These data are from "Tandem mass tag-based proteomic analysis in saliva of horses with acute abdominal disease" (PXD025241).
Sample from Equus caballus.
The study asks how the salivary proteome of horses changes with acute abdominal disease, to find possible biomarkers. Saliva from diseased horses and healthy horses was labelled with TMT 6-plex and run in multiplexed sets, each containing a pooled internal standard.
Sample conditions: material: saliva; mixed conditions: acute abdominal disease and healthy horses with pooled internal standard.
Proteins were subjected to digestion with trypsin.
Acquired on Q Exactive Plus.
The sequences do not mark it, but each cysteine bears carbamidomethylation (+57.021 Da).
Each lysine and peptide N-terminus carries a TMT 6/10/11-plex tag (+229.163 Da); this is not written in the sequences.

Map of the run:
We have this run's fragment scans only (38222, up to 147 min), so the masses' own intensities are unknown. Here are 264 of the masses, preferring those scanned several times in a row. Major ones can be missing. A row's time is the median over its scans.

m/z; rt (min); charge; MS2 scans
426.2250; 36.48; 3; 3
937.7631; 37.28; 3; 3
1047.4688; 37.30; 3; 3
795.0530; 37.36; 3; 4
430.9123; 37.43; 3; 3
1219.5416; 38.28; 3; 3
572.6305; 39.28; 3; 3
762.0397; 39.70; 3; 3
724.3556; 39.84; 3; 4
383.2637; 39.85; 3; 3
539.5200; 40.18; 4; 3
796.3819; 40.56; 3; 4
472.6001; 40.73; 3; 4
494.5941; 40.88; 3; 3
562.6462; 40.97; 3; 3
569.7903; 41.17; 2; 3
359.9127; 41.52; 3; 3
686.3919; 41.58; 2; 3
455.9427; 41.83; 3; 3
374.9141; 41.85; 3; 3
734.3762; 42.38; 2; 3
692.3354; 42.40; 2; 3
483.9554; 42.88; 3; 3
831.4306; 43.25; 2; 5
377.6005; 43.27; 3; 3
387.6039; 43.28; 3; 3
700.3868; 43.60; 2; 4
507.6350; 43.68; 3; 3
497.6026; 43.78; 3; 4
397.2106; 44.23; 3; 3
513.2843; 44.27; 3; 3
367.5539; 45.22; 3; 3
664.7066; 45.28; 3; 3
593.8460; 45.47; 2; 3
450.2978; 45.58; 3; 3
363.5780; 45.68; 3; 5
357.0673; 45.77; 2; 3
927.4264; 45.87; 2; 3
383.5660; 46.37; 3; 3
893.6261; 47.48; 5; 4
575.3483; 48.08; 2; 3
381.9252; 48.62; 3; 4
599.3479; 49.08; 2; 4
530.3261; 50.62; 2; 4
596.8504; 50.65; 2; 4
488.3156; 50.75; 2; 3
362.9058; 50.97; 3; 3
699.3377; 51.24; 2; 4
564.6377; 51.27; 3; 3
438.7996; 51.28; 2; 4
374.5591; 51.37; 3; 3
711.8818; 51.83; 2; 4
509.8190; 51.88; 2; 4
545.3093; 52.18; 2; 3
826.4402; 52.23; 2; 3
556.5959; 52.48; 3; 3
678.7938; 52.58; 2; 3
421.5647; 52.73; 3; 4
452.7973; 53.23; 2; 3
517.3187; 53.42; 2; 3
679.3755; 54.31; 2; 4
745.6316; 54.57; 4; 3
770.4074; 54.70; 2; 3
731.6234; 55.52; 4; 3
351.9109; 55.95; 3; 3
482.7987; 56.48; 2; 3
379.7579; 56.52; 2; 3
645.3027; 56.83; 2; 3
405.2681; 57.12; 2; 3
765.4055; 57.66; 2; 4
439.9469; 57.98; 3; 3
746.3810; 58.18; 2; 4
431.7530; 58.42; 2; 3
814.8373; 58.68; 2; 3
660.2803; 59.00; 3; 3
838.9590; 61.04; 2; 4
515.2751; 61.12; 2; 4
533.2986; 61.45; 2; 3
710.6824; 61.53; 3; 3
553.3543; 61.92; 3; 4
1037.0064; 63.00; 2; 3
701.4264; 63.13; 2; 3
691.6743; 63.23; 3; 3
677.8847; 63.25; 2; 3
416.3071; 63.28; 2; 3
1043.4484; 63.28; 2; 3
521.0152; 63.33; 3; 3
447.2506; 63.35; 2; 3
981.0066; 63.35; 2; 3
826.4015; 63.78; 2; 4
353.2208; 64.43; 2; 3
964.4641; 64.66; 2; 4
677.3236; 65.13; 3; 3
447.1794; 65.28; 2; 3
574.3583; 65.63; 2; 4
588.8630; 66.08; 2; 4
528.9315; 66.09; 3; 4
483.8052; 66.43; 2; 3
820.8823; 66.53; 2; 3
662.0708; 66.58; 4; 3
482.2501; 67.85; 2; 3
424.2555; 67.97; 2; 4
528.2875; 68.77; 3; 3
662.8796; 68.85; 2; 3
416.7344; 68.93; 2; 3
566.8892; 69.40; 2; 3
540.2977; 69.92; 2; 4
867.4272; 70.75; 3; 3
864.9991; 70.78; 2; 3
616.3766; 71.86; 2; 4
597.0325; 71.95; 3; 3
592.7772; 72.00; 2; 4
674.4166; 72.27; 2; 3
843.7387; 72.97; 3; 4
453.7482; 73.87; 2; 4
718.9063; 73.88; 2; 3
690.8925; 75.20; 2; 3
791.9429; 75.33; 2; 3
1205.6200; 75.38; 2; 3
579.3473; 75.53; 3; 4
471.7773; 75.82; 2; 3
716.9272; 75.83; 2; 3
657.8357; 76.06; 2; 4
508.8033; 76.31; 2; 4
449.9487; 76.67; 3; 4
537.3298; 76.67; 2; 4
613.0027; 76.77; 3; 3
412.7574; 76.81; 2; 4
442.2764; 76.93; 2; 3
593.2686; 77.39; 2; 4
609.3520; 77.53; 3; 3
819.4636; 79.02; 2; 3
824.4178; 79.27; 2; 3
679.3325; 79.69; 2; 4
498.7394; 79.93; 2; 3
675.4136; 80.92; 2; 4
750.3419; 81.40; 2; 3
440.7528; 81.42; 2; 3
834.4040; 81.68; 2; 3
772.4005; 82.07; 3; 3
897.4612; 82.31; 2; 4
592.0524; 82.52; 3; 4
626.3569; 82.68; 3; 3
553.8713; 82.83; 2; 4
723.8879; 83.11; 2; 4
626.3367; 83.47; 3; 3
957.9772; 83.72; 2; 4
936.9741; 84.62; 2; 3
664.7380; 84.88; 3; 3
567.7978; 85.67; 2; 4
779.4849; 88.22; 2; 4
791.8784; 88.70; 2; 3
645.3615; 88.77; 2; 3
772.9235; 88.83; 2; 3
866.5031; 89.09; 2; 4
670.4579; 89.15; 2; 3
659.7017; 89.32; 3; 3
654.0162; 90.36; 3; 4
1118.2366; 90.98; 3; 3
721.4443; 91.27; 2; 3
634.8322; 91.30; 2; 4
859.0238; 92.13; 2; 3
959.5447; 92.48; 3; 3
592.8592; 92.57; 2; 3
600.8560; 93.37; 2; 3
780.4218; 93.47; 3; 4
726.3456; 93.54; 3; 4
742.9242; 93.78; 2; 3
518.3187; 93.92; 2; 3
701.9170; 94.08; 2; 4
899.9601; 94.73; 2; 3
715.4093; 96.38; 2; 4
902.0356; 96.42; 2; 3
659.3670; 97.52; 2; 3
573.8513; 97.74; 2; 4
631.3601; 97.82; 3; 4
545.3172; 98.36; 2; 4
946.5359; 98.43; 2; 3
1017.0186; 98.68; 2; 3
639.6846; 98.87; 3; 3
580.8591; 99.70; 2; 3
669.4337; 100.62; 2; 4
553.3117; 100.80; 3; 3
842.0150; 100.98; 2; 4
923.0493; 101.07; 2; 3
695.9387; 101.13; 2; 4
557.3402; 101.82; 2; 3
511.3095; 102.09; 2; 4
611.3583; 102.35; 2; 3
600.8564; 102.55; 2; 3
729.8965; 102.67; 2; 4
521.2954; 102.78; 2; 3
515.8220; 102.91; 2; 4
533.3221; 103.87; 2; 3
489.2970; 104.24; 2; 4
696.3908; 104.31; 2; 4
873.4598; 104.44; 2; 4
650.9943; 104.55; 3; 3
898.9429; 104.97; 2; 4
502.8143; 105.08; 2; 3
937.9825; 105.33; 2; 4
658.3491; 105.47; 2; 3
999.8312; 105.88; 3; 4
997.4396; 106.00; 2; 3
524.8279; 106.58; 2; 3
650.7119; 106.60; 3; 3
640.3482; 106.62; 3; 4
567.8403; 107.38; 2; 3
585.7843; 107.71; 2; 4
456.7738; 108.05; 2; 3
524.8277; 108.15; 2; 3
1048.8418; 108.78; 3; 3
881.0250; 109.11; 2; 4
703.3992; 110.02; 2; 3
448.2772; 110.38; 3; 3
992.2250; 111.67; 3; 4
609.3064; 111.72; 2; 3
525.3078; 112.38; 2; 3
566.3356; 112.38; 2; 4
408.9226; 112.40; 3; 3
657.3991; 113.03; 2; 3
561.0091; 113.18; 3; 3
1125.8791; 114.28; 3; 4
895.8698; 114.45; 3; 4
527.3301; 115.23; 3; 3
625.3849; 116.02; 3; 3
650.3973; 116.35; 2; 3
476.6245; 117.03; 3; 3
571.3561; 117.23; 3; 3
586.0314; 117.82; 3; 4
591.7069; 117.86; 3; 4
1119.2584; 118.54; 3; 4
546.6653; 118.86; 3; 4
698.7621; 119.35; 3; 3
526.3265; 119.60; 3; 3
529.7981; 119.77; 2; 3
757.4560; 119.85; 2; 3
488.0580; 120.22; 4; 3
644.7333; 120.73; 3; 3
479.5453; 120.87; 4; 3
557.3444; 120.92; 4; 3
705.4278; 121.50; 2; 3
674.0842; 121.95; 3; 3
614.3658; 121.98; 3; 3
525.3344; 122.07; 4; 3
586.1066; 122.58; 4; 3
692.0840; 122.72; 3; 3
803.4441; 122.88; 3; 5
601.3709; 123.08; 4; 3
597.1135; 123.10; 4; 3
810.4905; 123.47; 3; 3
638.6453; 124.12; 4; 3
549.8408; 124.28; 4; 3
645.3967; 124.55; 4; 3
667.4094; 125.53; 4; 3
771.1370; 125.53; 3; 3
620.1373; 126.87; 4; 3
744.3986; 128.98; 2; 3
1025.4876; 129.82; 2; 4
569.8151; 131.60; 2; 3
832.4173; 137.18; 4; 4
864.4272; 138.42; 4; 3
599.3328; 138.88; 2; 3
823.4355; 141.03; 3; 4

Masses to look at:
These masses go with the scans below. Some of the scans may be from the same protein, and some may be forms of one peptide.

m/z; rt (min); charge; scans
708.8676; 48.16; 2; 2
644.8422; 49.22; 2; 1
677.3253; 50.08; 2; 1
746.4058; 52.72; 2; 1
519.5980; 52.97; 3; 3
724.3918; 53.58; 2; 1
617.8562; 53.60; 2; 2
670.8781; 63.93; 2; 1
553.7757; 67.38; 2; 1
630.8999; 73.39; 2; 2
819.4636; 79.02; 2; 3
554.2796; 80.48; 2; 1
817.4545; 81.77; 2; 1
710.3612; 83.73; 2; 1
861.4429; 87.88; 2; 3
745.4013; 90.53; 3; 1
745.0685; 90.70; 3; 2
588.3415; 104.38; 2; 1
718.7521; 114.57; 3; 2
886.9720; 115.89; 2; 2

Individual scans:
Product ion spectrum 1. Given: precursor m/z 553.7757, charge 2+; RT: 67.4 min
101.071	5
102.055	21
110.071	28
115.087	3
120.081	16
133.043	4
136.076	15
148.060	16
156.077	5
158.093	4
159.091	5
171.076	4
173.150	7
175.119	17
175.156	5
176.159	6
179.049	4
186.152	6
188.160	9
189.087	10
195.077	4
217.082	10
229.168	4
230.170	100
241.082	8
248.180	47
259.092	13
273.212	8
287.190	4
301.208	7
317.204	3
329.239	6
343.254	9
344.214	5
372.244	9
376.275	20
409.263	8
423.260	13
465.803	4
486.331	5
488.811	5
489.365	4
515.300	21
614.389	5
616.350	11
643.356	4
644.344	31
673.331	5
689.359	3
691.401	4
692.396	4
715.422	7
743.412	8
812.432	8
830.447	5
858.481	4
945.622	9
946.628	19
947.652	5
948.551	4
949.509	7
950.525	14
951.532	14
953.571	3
What it could be:
  LGDEVSEE | 99%
What each peak is:
  102.055 E immonium
  148.060 y1
  230.170 cleaved tag
  259.092 y2-H2O
  343.254 b1
  515.300 b3
  616.350 a4
  644.344 b4
  715.422 a5
  743.412 b5
  812.432 b6-H2O
  830.447 b6

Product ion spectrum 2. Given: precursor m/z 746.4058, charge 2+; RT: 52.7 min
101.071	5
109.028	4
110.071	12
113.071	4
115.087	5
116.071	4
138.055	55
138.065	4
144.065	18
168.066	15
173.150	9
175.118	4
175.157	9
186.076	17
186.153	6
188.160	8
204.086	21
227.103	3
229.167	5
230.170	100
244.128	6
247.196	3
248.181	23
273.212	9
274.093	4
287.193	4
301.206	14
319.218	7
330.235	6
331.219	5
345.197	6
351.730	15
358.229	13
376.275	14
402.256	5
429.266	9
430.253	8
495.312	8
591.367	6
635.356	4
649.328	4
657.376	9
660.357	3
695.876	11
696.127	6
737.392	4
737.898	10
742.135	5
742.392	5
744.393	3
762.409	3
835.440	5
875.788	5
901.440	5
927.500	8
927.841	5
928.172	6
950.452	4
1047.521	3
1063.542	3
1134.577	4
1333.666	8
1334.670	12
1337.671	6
What it could be:
  QAIDEDTNK | 85%
What each peak is:
  101.071 Q immonium
  230.170 cleaved tag
  330.235 a1
  358.229 b1
  376.275 y1
  429.266 b2
  591.367 y3
  657.376 b4
  737.392 parent-H2O++
  737.898 parent-NH3++
  835.440 y5
  901.440 b6
  950.452 y6
  1063.542 y7
  1134.577 y8

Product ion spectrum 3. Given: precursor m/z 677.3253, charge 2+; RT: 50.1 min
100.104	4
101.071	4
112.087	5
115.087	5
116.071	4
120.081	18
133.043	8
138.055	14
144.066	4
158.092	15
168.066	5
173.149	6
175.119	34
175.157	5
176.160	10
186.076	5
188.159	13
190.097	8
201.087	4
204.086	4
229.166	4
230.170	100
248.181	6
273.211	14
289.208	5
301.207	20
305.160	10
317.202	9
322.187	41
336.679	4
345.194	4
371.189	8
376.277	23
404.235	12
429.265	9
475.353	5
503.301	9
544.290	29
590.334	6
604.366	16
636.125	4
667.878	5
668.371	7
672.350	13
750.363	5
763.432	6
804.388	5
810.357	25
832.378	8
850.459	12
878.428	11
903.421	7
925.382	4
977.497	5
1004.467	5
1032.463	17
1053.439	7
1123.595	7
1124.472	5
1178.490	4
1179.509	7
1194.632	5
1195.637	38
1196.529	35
What it could be:
  AQDQCAEFR | 99%
What each peak is:
  101.071 Q immonium
  112.087 R-NH3 immonium
  120.081 F immonium
  133.043 C(cam) immonium
  158.092 y1-NH3
  175.119 y1
  230.170 cleaved tag
  273.211 a1
  301.207 b1
  305.160 y2-NH3
  322.187 y2
  429.265 b2
  544.290 b3
  672.350 b4
  804.388 a5
  810.357 y6
  832.378 b5
  903.421 b6
  925.382 y7
  1004.467 a7
  1032.463 b7
  1053.439 y8

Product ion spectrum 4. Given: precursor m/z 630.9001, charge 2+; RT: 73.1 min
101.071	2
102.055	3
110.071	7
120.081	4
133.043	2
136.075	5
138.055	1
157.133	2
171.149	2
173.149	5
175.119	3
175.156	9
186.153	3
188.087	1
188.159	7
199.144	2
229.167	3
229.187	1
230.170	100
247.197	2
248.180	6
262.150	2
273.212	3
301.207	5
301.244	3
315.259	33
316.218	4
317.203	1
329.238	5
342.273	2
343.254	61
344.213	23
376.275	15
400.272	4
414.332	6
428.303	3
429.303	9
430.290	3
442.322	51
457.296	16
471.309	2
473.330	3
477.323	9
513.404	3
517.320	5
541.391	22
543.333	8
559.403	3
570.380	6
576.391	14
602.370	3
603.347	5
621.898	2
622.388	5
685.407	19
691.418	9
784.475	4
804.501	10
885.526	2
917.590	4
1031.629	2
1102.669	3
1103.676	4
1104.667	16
What it could be:
  NIIDVTK | 99%
What each peak is:
  230.170 cleaved tag
  316.218 a1
  344.213 b1
  376.275 y1
  429.303 a2
  457.296 b2
  477.323 y2
  570.380 b3
  576.391 y3
  621.898 parent-H2O++
  622.388 parent-NH3++
  685.407 b4
  691.418 y4
  784.475 b5
  804.501 y5
  885.526 b6
  917.590 y6

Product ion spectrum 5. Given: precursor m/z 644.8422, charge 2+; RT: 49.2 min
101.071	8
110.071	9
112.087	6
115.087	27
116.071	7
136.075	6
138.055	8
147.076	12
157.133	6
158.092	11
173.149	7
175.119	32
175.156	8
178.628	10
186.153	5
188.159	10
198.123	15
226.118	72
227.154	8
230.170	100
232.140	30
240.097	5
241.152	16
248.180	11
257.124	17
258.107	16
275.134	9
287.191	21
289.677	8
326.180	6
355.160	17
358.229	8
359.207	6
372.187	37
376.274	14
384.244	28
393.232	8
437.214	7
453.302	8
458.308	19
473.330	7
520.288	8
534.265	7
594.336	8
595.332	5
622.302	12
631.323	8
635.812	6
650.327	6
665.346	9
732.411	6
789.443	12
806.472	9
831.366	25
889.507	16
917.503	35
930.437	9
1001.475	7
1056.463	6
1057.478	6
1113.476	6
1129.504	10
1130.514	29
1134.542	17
What it could be:
  EENNDVALR | 70%
What each peak is:
  112.087 R-NH3 immonium
  158.092 y1-NH3
  175.119 y1
  230.170 cleaved tag
  458.308 y4
  831.366 b5
  930.437 b6
  1001.475 b7

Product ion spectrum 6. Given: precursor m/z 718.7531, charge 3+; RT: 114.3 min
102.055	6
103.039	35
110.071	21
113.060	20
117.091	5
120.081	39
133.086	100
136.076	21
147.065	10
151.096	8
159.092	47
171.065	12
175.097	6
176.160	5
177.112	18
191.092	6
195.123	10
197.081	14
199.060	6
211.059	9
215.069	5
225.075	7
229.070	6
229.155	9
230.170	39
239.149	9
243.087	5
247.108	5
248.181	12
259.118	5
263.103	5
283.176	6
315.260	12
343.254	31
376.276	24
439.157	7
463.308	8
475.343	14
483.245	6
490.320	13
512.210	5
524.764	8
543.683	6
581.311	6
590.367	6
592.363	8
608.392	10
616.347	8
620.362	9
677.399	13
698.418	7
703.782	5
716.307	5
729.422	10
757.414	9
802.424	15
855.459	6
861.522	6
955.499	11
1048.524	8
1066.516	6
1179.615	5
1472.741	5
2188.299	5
What it could be:
  ISGEWYTIILASDVK at M+1 | 90%
What each peak is:
  102.055 E immonium
  136.076 Y immonium
  159.092 W immonium
  230.170 cleaved tag
  315.260 a1
  343.254 b1
  376.276 y1
  475.343 y2
  590.367 y3
  616.347 b4
  677.399 y4
  802.424 b5
  861.522 y6
  1048.524 b7-H2O
  1179.615 b8

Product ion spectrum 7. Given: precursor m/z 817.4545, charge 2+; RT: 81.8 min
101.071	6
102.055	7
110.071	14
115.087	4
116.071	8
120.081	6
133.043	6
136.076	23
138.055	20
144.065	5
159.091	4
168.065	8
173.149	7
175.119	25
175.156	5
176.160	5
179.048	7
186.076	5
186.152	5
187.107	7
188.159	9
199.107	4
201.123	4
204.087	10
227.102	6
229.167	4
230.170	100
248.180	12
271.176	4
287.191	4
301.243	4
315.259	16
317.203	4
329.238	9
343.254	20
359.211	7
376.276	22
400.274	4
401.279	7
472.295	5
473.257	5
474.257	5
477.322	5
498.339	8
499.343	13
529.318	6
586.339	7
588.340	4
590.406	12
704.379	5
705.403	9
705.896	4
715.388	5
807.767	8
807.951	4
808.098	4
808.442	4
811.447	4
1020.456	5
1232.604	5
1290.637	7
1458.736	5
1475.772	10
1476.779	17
What it could be:
  IEENTLSSELIR at M+1 | 70%
What each peak is:
  102.055 E immonium
  175.119 y1
  230.170 cleaved tag
  271.176 y2-NH3
  315.259 a1
  343.254 b1
  472.295 b2
  715.388 b4
  807.951 parent-H2O++
  808.442 parent-NH3++
  1232.604 b9
  1290.637 y11

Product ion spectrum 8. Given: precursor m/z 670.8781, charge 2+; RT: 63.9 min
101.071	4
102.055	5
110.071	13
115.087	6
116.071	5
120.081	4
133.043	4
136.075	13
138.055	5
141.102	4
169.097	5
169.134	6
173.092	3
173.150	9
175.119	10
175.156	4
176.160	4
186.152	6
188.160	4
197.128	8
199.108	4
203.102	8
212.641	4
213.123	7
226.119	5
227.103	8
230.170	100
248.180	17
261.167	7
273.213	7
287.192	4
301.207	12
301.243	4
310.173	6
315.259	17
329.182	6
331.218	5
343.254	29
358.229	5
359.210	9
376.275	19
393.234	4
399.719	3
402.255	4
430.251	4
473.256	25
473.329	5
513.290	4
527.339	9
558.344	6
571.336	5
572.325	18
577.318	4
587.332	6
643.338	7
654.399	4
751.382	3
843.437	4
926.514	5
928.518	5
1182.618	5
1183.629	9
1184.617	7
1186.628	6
What it could be:
  EAFSSVDK | 60%
What each peak is:
  102.055 E immonium
  120.081 F immonium
  230.170 cleaved tag
  331.218 a1
  359.210 b1
  376.275 y1
  402.255 a2
  430.251 b2
  577.318 b3
  751.382 b5

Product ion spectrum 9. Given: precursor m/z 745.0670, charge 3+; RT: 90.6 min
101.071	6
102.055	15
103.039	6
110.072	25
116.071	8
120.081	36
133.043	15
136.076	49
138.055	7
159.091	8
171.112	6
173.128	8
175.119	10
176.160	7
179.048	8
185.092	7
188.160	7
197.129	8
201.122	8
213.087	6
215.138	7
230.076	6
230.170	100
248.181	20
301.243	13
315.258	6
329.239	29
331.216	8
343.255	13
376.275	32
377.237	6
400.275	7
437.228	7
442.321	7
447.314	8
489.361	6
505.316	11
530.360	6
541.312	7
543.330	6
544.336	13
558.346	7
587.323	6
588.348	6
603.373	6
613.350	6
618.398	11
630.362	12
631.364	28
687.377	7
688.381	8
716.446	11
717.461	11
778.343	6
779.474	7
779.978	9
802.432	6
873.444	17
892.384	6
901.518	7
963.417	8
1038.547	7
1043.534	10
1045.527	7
What it could be:
  VPDFNENCPTIVLEK | 85%
What each peak is:
  102.055 E immonium
  120.081 F immonium
  133.043 C(cam) immonium
  230.170 cleaved tag
  301.243 a1
  329.239 b1
  376.275 y1
  505.316 y2
  541.312 b3
  618.398 y3
  688.381 b4
  717.461 y4
  802.432 b5
  1045.527 b7

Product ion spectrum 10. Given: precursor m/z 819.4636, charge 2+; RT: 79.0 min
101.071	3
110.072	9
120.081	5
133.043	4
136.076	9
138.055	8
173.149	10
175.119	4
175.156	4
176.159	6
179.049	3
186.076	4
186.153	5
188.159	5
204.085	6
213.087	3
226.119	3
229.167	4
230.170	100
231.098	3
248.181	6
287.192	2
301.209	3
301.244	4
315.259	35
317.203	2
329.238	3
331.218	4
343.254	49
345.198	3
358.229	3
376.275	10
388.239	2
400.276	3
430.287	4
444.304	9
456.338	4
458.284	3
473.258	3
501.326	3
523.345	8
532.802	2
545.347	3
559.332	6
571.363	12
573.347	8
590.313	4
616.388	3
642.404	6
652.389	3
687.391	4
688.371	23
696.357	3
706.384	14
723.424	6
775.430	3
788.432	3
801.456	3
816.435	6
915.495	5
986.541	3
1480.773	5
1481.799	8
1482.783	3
What it could be:
  LSEEQVAEFK | 99%
What each peak is:
  101.071 Q immonium
  120.081 F immonium
  230.170 cleaved tag
  315.259 a1
  343.254 b1
  376.275 y1
  430.287 b2
  523.345 y2
  559.332 b3
  652.389 y3
  688.371 b4
  723.424 y4
  788.432 a5
  816.435 b5
  915.495 b6
  986.541 b7

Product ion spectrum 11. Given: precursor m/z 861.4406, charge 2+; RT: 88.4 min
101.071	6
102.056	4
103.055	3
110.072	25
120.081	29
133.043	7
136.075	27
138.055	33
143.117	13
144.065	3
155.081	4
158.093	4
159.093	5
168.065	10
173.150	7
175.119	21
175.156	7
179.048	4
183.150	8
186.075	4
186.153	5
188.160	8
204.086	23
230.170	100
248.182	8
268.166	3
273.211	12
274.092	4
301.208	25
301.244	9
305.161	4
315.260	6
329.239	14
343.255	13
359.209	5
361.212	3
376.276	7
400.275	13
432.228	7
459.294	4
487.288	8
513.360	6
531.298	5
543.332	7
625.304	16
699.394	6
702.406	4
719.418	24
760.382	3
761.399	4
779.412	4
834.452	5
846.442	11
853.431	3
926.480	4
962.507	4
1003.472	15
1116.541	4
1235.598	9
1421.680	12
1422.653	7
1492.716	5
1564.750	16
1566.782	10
What it could be:
  AWGSEQDLQGVFR | 99%
What each peak is:
  101.071 Q immonium
  102.056 E immonium
  120.081 F immonium
  158.093 y1-NH3
  159.093 W immonium
  175.119 y1
  230.170 cleaved tag
  273.211 a1
  301.208 b1
  305.161 y2-NH3
  459.294 a2
  487.288 b2
  719.418 y6
  760.382 b5
  834.452 y7
  962.507 y8
  1003.472 b7
  1116.541 b8
  1235.598 y11
  1421.680 y12

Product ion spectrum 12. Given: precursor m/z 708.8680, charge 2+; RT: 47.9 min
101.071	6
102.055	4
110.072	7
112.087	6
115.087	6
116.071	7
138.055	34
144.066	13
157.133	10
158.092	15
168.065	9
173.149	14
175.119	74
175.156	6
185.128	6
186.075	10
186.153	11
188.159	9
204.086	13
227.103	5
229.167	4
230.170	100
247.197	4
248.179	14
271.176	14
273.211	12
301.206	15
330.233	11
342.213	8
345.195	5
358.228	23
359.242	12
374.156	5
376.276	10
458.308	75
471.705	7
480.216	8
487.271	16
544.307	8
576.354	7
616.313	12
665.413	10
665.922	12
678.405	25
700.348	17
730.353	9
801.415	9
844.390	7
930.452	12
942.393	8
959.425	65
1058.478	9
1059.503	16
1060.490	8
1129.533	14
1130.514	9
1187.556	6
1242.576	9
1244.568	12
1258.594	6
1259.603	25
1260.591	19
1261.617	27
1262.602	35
What it could be:
  QEENNDVALR | 99%
What each peak is:
  101.071 Q immonium
  102.055 E immonium
  112.087 R-NH3 immonium
  157.133 internal AL-CO
  158.092 y1-NH3
  175.119 y1
  185.128 internal AL
  230.170 cleaved tag
  271.176 y2-NH3
  330.233 a1
  342.213 y3-NH3
  358.228 b1
  359.242 y3
  458.308 y4
  487.271 b2
  616.313 b3
  700.348 parent-NH3++
  730.353 b4
  801.415 y7
  844.390 b5
  930.452 y8
  942.393 b6-NH3
  959.425 b6
  1059.503 y9
  1129.533 b8

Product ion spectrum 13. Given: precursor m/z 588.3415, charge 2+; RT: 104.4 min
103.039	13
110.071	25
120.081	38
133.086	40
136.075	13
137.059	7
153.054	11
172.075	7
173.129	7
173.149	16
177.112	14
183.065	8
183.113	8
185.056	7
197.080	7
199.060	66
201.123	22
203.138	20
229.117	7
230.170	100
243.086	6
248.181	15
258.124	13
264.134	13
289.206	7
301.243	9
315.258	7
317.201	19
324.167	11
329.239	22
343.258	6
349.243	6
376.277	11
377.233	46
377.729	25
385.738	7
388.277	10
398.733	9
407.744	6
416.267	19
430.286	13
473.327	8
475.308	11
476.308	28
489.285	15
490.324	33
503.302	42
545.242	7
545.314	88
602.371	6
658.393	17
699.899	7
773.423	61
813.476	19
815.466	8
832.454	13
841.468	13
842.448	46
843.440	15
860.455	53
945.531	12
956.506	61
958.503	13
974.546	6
What it could be: none found

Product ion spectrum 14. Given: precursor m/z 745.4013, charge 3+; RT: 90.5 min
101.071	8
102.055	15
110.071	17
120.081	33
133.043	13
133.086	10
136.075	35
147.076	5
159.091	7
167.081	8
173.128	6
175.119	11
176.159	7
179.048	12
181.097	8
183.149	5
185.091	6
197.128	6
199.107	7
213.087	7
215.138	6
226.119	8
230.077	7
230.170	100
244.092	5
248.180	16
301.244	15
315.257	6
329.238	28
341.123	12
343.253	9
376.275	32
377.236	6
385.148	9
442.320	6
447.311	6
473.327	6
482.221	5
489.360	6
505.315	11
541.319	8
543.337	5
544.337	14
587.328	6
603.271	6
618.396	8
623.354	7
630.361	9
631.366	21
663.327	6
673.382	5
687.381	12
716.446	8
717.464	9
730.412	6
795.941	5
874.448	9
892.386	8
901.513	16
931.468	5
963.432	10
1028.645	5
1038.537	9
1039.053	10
What it could be:
  VPDFNENCPTIVLEK at M+1 | 90%
  VPDFNEN[Deamidated]CPTIVLEK | 10%
Either deamidation, or the instrument picked a heavier isotope.
What each peak is for the leading candidate:
  102.055 E immonium
  120.081 F immonium
  133.043 C(cam) immonium
  230.170 cleaved tag
  301.244 a1
  329.238 b1
  376.275 y1
  505.315 y2
  541.319 b3
  618.396 y3
  717.464 y4
  931.468 b6
  1028.645 y7

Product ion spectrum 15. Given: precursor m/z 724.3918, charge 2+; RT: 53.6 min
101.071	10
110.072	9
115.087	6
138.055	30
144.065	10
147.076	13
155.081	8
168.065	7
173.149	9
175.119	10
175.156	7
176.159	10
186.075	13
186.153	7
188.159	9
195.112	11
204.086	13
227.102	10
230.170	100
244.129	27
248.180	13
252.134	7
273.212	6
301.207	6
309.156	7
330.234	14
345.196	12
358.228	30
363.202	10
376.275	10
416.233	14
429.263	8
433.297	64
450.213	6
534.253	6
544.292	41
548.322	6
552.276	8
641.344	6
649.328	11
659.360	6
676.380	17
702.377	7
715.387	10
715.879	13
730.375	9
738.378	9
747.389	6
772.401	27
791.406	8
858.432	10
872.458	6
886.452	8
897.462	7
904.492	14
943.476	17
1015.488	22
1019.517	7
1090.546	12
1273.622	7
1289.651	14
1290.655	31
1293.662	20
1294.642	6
What it could be:
  QADLDQDGK | 99%
What each peak is:
  101.071 Q immonium
  230.170 cleaved tag
  330.234 a1
  358.228 b1
  376.275 y1
  429.263 b2
  433.297 y2
  544.292 b3
  548.322 y3
  659.360 y4-NH3
  676.380 y4
  715.387 parent-H2O++
  715.879 parent-NH3++
  772.401 b5
  791.406 y5
  904.492 y6
  1015.488 b7
  1019.517 y7
  1090.546 y8

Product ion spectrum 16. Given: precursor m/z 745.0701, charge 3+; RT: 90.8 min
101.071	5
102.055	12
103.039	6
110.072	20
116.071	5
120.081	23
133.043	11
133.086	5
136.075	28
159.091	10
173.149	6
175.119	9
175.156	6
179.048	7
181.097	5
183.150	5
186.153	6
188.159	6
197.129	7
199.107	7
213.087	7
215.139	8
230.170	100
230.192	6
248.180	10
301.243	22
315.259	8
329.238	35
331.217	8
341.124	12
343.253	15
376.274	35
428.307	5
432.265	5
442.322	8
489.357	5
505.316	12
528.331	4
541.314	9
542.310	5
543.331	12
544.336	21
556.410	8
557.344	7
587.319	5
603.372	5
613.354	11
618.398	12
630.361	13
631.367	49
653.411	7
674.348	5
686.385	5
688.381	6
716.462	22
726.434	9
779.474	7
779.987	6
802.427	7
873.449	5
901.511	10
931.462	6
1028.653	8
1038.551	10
The same precursor as scan 9 and at about the same time. Recurring here: scan 9's b1, b3, b4, b5, y1, y2 and y3.
What it could be:
  VPDFNENCPTIVLEK | 99%
What each peak is:
  102.055 E immonium
  120.081 F immonium
  133.043 C(cam) immonium
  230.170 cleaved tag
  301.243 a1
  329.238 b1
  376.274 y1
  505.316 y2
  541.314 b3
  618.398 y3
  688.381 b4
  802.427 b5
  931.462 b6
  1028.653 y7

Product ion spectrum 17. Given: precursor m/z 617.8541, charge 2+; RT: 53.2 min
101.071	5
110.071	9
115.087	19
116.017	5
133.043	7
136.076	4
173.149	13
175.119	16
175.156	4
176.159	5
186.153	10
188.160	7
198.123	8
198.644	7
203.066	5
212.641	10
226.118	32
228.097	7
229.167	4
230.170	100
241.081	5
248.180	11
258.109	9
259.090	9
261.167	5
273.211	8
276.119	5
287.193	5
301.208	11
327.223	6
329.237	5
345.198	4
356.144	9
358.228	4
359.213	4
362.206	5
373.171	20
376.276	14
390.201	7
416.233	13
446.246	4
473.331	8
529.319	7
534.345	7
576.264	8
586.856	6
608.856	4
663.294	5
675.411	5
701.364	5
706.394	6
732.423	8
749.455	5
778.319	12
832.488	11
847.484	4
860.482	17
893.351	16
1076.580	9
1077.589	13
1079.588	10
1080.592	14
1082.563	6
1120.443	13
What it could be:
  AIDGDTGK | 40%
What each peak is:
  230.170 cleaved tag
  273.211 a1
  301.208 b1
  376.276 y1
  529.319 b3
  534.345 y3
  608.856 parent-H2O++
  701.364 b5
  706.394 y5

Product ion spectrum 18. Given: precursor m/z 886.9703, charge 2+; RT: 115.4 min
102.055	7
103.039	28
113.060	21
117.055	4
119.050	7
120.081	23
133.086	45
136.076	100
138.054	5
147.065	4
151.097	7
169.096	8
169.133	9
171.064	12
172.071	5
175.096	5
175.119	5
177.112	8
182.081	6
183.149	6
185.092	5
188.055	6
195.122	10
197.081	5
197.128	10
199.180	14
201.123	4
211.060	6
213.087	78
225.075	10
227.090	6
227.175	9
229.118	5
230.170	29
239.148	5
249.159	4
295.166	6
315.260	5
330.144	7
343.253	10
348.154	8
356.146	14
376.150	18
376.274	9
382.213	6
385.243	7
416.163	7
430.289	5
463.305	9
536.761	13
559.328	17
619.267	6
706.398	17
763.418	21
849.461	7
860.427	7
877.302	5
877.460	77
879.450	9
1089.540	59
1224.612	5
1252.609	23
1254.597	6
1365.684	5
What it could be:
  LSEFGNPDYIIIY | 99%
What each peak is:
  102.055 E immonium
  120.081 F immonium
  136.076 Y immonium
  172.071 internal GN
  182.081 y1
  185.092 internal PD-CO
  199.180 internal II-CO
  213.087 internal PD
  227.175 internal II
  230.170 cleaved tag
  295.166 y2
  315.260 a1
  343.253 b1
  376.150 internal PDY
  430.289 b2
  559.328 b3
  706.398 b4
  763.418 b5
  849.461 a6
  860.427 b6-NH3
  877.460 b6
  1089.540 b8
  1224.612 a9
  1252.609 b9
  1365.684 b10

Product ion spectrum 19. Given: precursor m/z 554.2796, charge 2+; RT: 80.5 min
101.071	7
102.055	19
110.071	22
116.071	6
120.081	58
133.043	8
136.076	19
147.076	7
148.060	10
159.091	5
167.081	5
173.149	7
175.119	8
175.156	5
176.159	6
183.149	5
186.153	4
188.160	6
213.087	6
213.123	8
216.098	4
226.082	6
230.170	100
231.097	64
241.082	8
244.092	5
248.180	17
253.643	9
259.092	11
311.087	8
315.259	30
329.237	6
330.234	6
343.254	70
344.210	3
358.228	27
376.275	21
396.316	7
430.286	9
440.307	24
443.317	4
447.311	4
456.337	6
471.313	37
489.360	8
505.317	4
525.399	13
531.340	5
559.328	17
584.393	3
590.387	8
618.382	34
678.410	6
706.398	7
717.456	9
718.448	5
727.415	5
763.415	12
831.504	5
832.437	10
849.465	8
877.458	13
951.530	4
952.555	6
Against scan 18, this peptide measures about 665.38 Da lighter. The peaks in common include that scan's b1, b2, b3, b4, b5 and b6.
What it could be:
  LSEFGNPD | 98%
What each peak is:
  102.055 E immonium
  120.081 F immonium
  213.087 y2-H2O
  230.170 cleaved tag
  231.097 y2
  315.259 a1
  343.254 b1
  430.286 b2
  559.328 b3
  706.398 b4
  763.415 b5
  849.465 a6
  877.458 b6

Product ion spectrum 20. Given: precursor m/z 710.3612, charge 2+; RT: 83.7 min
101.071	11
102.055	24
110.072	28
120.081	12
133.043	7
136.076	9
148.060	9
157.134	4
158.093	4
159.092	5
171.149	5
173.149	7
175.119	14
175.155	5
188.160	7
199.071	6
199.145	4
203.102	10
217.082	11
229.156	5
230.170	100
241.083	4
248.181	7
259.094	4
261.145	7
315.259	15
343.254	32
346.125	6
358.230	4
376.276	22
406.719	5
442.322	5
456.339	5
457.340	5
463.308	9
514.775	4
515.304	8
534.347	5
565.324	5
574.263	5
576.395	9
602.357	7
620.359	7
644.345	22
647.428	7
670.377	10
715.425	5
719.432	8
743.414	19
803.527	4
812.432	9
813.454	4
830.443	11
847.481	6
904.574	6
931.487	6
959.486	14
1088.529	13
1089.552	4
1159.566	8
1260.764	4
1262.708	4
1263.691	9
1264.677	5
Against scan 1, the neutral mass is about 313.17 Da heavier. The peaks in common include scan 1's b1, b3, b4, b5, b6 and y1.
What it could be:
  LGDEVSEEALE | 90%
What each peak is:
  102.055 E immonium
  148.060 y1
  230.170 cleaved tag
  261.145 y2
  315.259 a1
  343.254 b1
  346.125 internal SEE
  515.304 b3
  644.345 b4
  743.414 b5
  812.432 b6-H2O
  830.443 b6
  931.487 a7
  959.486 b7
  1088.529 b8
  1159.566 b9

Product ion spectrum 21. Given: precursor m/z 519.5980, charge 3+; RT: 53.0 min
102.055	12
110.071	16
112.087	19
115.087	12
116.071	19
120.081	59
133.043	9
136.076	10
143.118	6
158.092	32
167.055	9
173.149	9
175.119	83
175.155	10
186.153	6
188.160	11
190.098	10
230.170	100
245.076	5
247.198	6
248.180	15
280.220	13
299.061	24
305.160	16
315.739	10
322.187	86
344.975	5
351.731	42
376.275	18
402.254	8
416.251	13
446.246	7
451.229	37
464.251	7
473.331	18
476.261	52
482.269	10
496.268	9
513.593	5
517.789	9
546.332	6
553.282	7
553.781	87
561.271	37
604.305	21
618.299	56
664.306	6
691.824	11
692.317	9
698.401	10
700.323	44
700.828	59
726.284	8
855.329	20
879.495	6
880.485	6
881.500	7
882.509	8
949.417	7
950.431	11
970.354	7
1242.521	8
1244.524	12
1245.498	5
What it could be:
  KDECDEFR | 99%
What each peak is:
  102.055 E immonium
  112.087 R-NH3 immonium
  120.081 F immonium
  133.043 C(cam) immonium
  158.092 y1-NH3
  175.119 y1
  230.170 cleaved tag
  245.076 internal DE
  305.160 y2-NH3
  322.187 y2
  351.731 b2++
  416.251 b3++
  451.229 y3
  496.268 b4++
  513.593 parent-H2O+++
  553.781 b5++
  618.299 b6++
  726.284 y5
  855.329 y6
  970.354 y7

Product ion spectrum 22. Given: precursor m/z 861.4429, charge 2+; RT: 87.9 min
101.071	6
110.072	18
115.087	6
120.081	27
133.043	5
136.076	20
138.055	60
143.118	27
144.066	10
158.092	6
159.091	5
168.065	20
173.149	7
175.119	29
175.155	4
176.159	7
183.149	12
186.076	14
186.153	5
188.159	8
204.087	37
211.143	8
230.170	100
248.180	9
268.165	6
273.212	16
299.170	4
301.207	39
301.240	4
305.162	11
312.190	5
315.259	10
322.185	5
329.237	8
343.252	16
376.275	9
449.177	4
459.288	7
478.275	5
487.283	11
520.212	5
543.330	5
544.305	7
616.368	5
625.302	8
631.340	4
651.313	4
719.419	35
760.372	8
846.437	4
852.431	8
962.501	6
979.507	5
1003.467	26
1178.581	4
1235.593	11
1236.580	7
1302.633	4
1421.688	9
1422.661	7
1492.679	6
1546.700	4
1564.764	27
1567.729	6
Same precursor as scan 11. Recurring here: scan 11's b2, b5, b7, y1, y6, y8, y11 and y12.
What it could be:
  AWGSEQDLQGVFR | 99%
What each peak is:
  101.071 Q immonium
  120.081 F immonium
  158.092 y1-NH3
  159.091 W immonium
  175.119 y1
  230.170 cleaved tag
  273.212 a1
  299.170 internal LQG
  301.207 b1
  305.162 y2-NH3
  322.185 y2
  459.288 a2
  478.275 y4
  487.283 b2
  544.305 b3
  631.340 b4
  719.419 y6
  760.372 b5
  852.431 parent-H2O++
  962.501 y8
  1003.467 b7
  1178.581 y10
  1235.593 y11
  1421.688 y12

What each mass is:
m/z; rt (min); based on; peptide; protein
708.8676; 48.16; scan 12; QEENNDVALR; Lipocalin/cytosolic fatty-acid binding domain-containing protein (A0A3Q2HUS7)
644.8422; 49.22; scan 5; EENNDVALR (uncertain); Lipocalin/cytosolic fatty-acid binding domain-containing protein (A0A3Q2HUS7), if the peptide is right
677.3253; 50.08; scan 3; AQDQCAEFR; SPINK5
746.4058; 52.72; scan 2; QAIDEDTNK; DSG3
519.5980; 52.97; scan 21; KDECDEFR; SPINK5
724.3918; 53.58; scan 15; QADLDQDGK; CALML5
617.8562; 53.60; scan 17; AIDGDTGK (only a guess); DSG3, if the peptide is right
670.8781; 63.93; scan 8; EAFSSVDK (uncertain); CALML5, if the peptide is right
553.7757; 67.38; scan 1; LGDEVSEE; CALML5
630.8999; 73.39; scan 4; NIIDVTK; Lipocalin/cytosolic fatty-acid binding domain-containing protein (A0A3Q2HUS7)
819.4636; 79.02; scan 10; LSEEQVAEFK; CALML5
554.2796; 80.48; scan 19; LSEFGNPD; Lipocalin/cytosolic fatty-acid binding domain-containing protein (A0A3Q2HUS7)
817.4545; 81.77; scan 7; IEENTLSSELIR at M+1 (uncertain); DSG3, if the peptide is right
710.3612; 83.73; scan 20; LGDEVSEEALE; CALML5
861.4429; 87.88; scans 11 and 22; AWGSEQDLQGVFR; CALML5
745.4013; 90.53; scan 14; VPDFNENCPTIVLEK at M+1; DSG3
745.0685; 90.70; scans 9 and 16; VPDFNENCPTIVLEK; DSG3
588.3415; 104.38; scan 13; no label; -
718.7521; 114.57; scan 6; ISGEWYTIILASDVK at M+1; Lipocalin/cytosolic fatty-acid binding domain-containing protein (A0A3Q2HUS7)
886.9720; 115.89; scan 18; LSEFGNPDYIIIY; Lipocalin/cytosolic fatty-acid binding domain-containing protein (A0A3Q2HUS7)

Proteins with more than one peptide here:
- Scans 1, 10, 11, 15, 20 and 22: 5 peptides of Calmodulin like 5 (CALML5, A0A9L0RU14). These scans cover residues 58-67, 132-144, 166-176 and 181-189 of its 202 residues. Scan 8 may belong here too.
- Scans 2, 9, 14 and 16: 2 peptides of Desmoglein 3 (DSG3, F6ZT82). These scans cover residues 410-418 and 485-499 of its 983 residues. Scans 7 and 17 may belong here too.
- Scans 3 and 21: 2 peptides of Serine peptidase inhibitor Kazal type 5 (SPINK5, F6W1Z1). These scans cover residues 639-647 and 707-714 of its 994 residues.
- Scans 4, 6, 12, 18 and 19: 5 peptides of Lipocalin/cytosolic fatty-acid binding domain-containing protein (LOC100056127, A0A3Q2HUS7). These scans cover residues 40-49, 56-70, 134-146 and 189-195 of its 202 residues. Scan 5 may belong here too.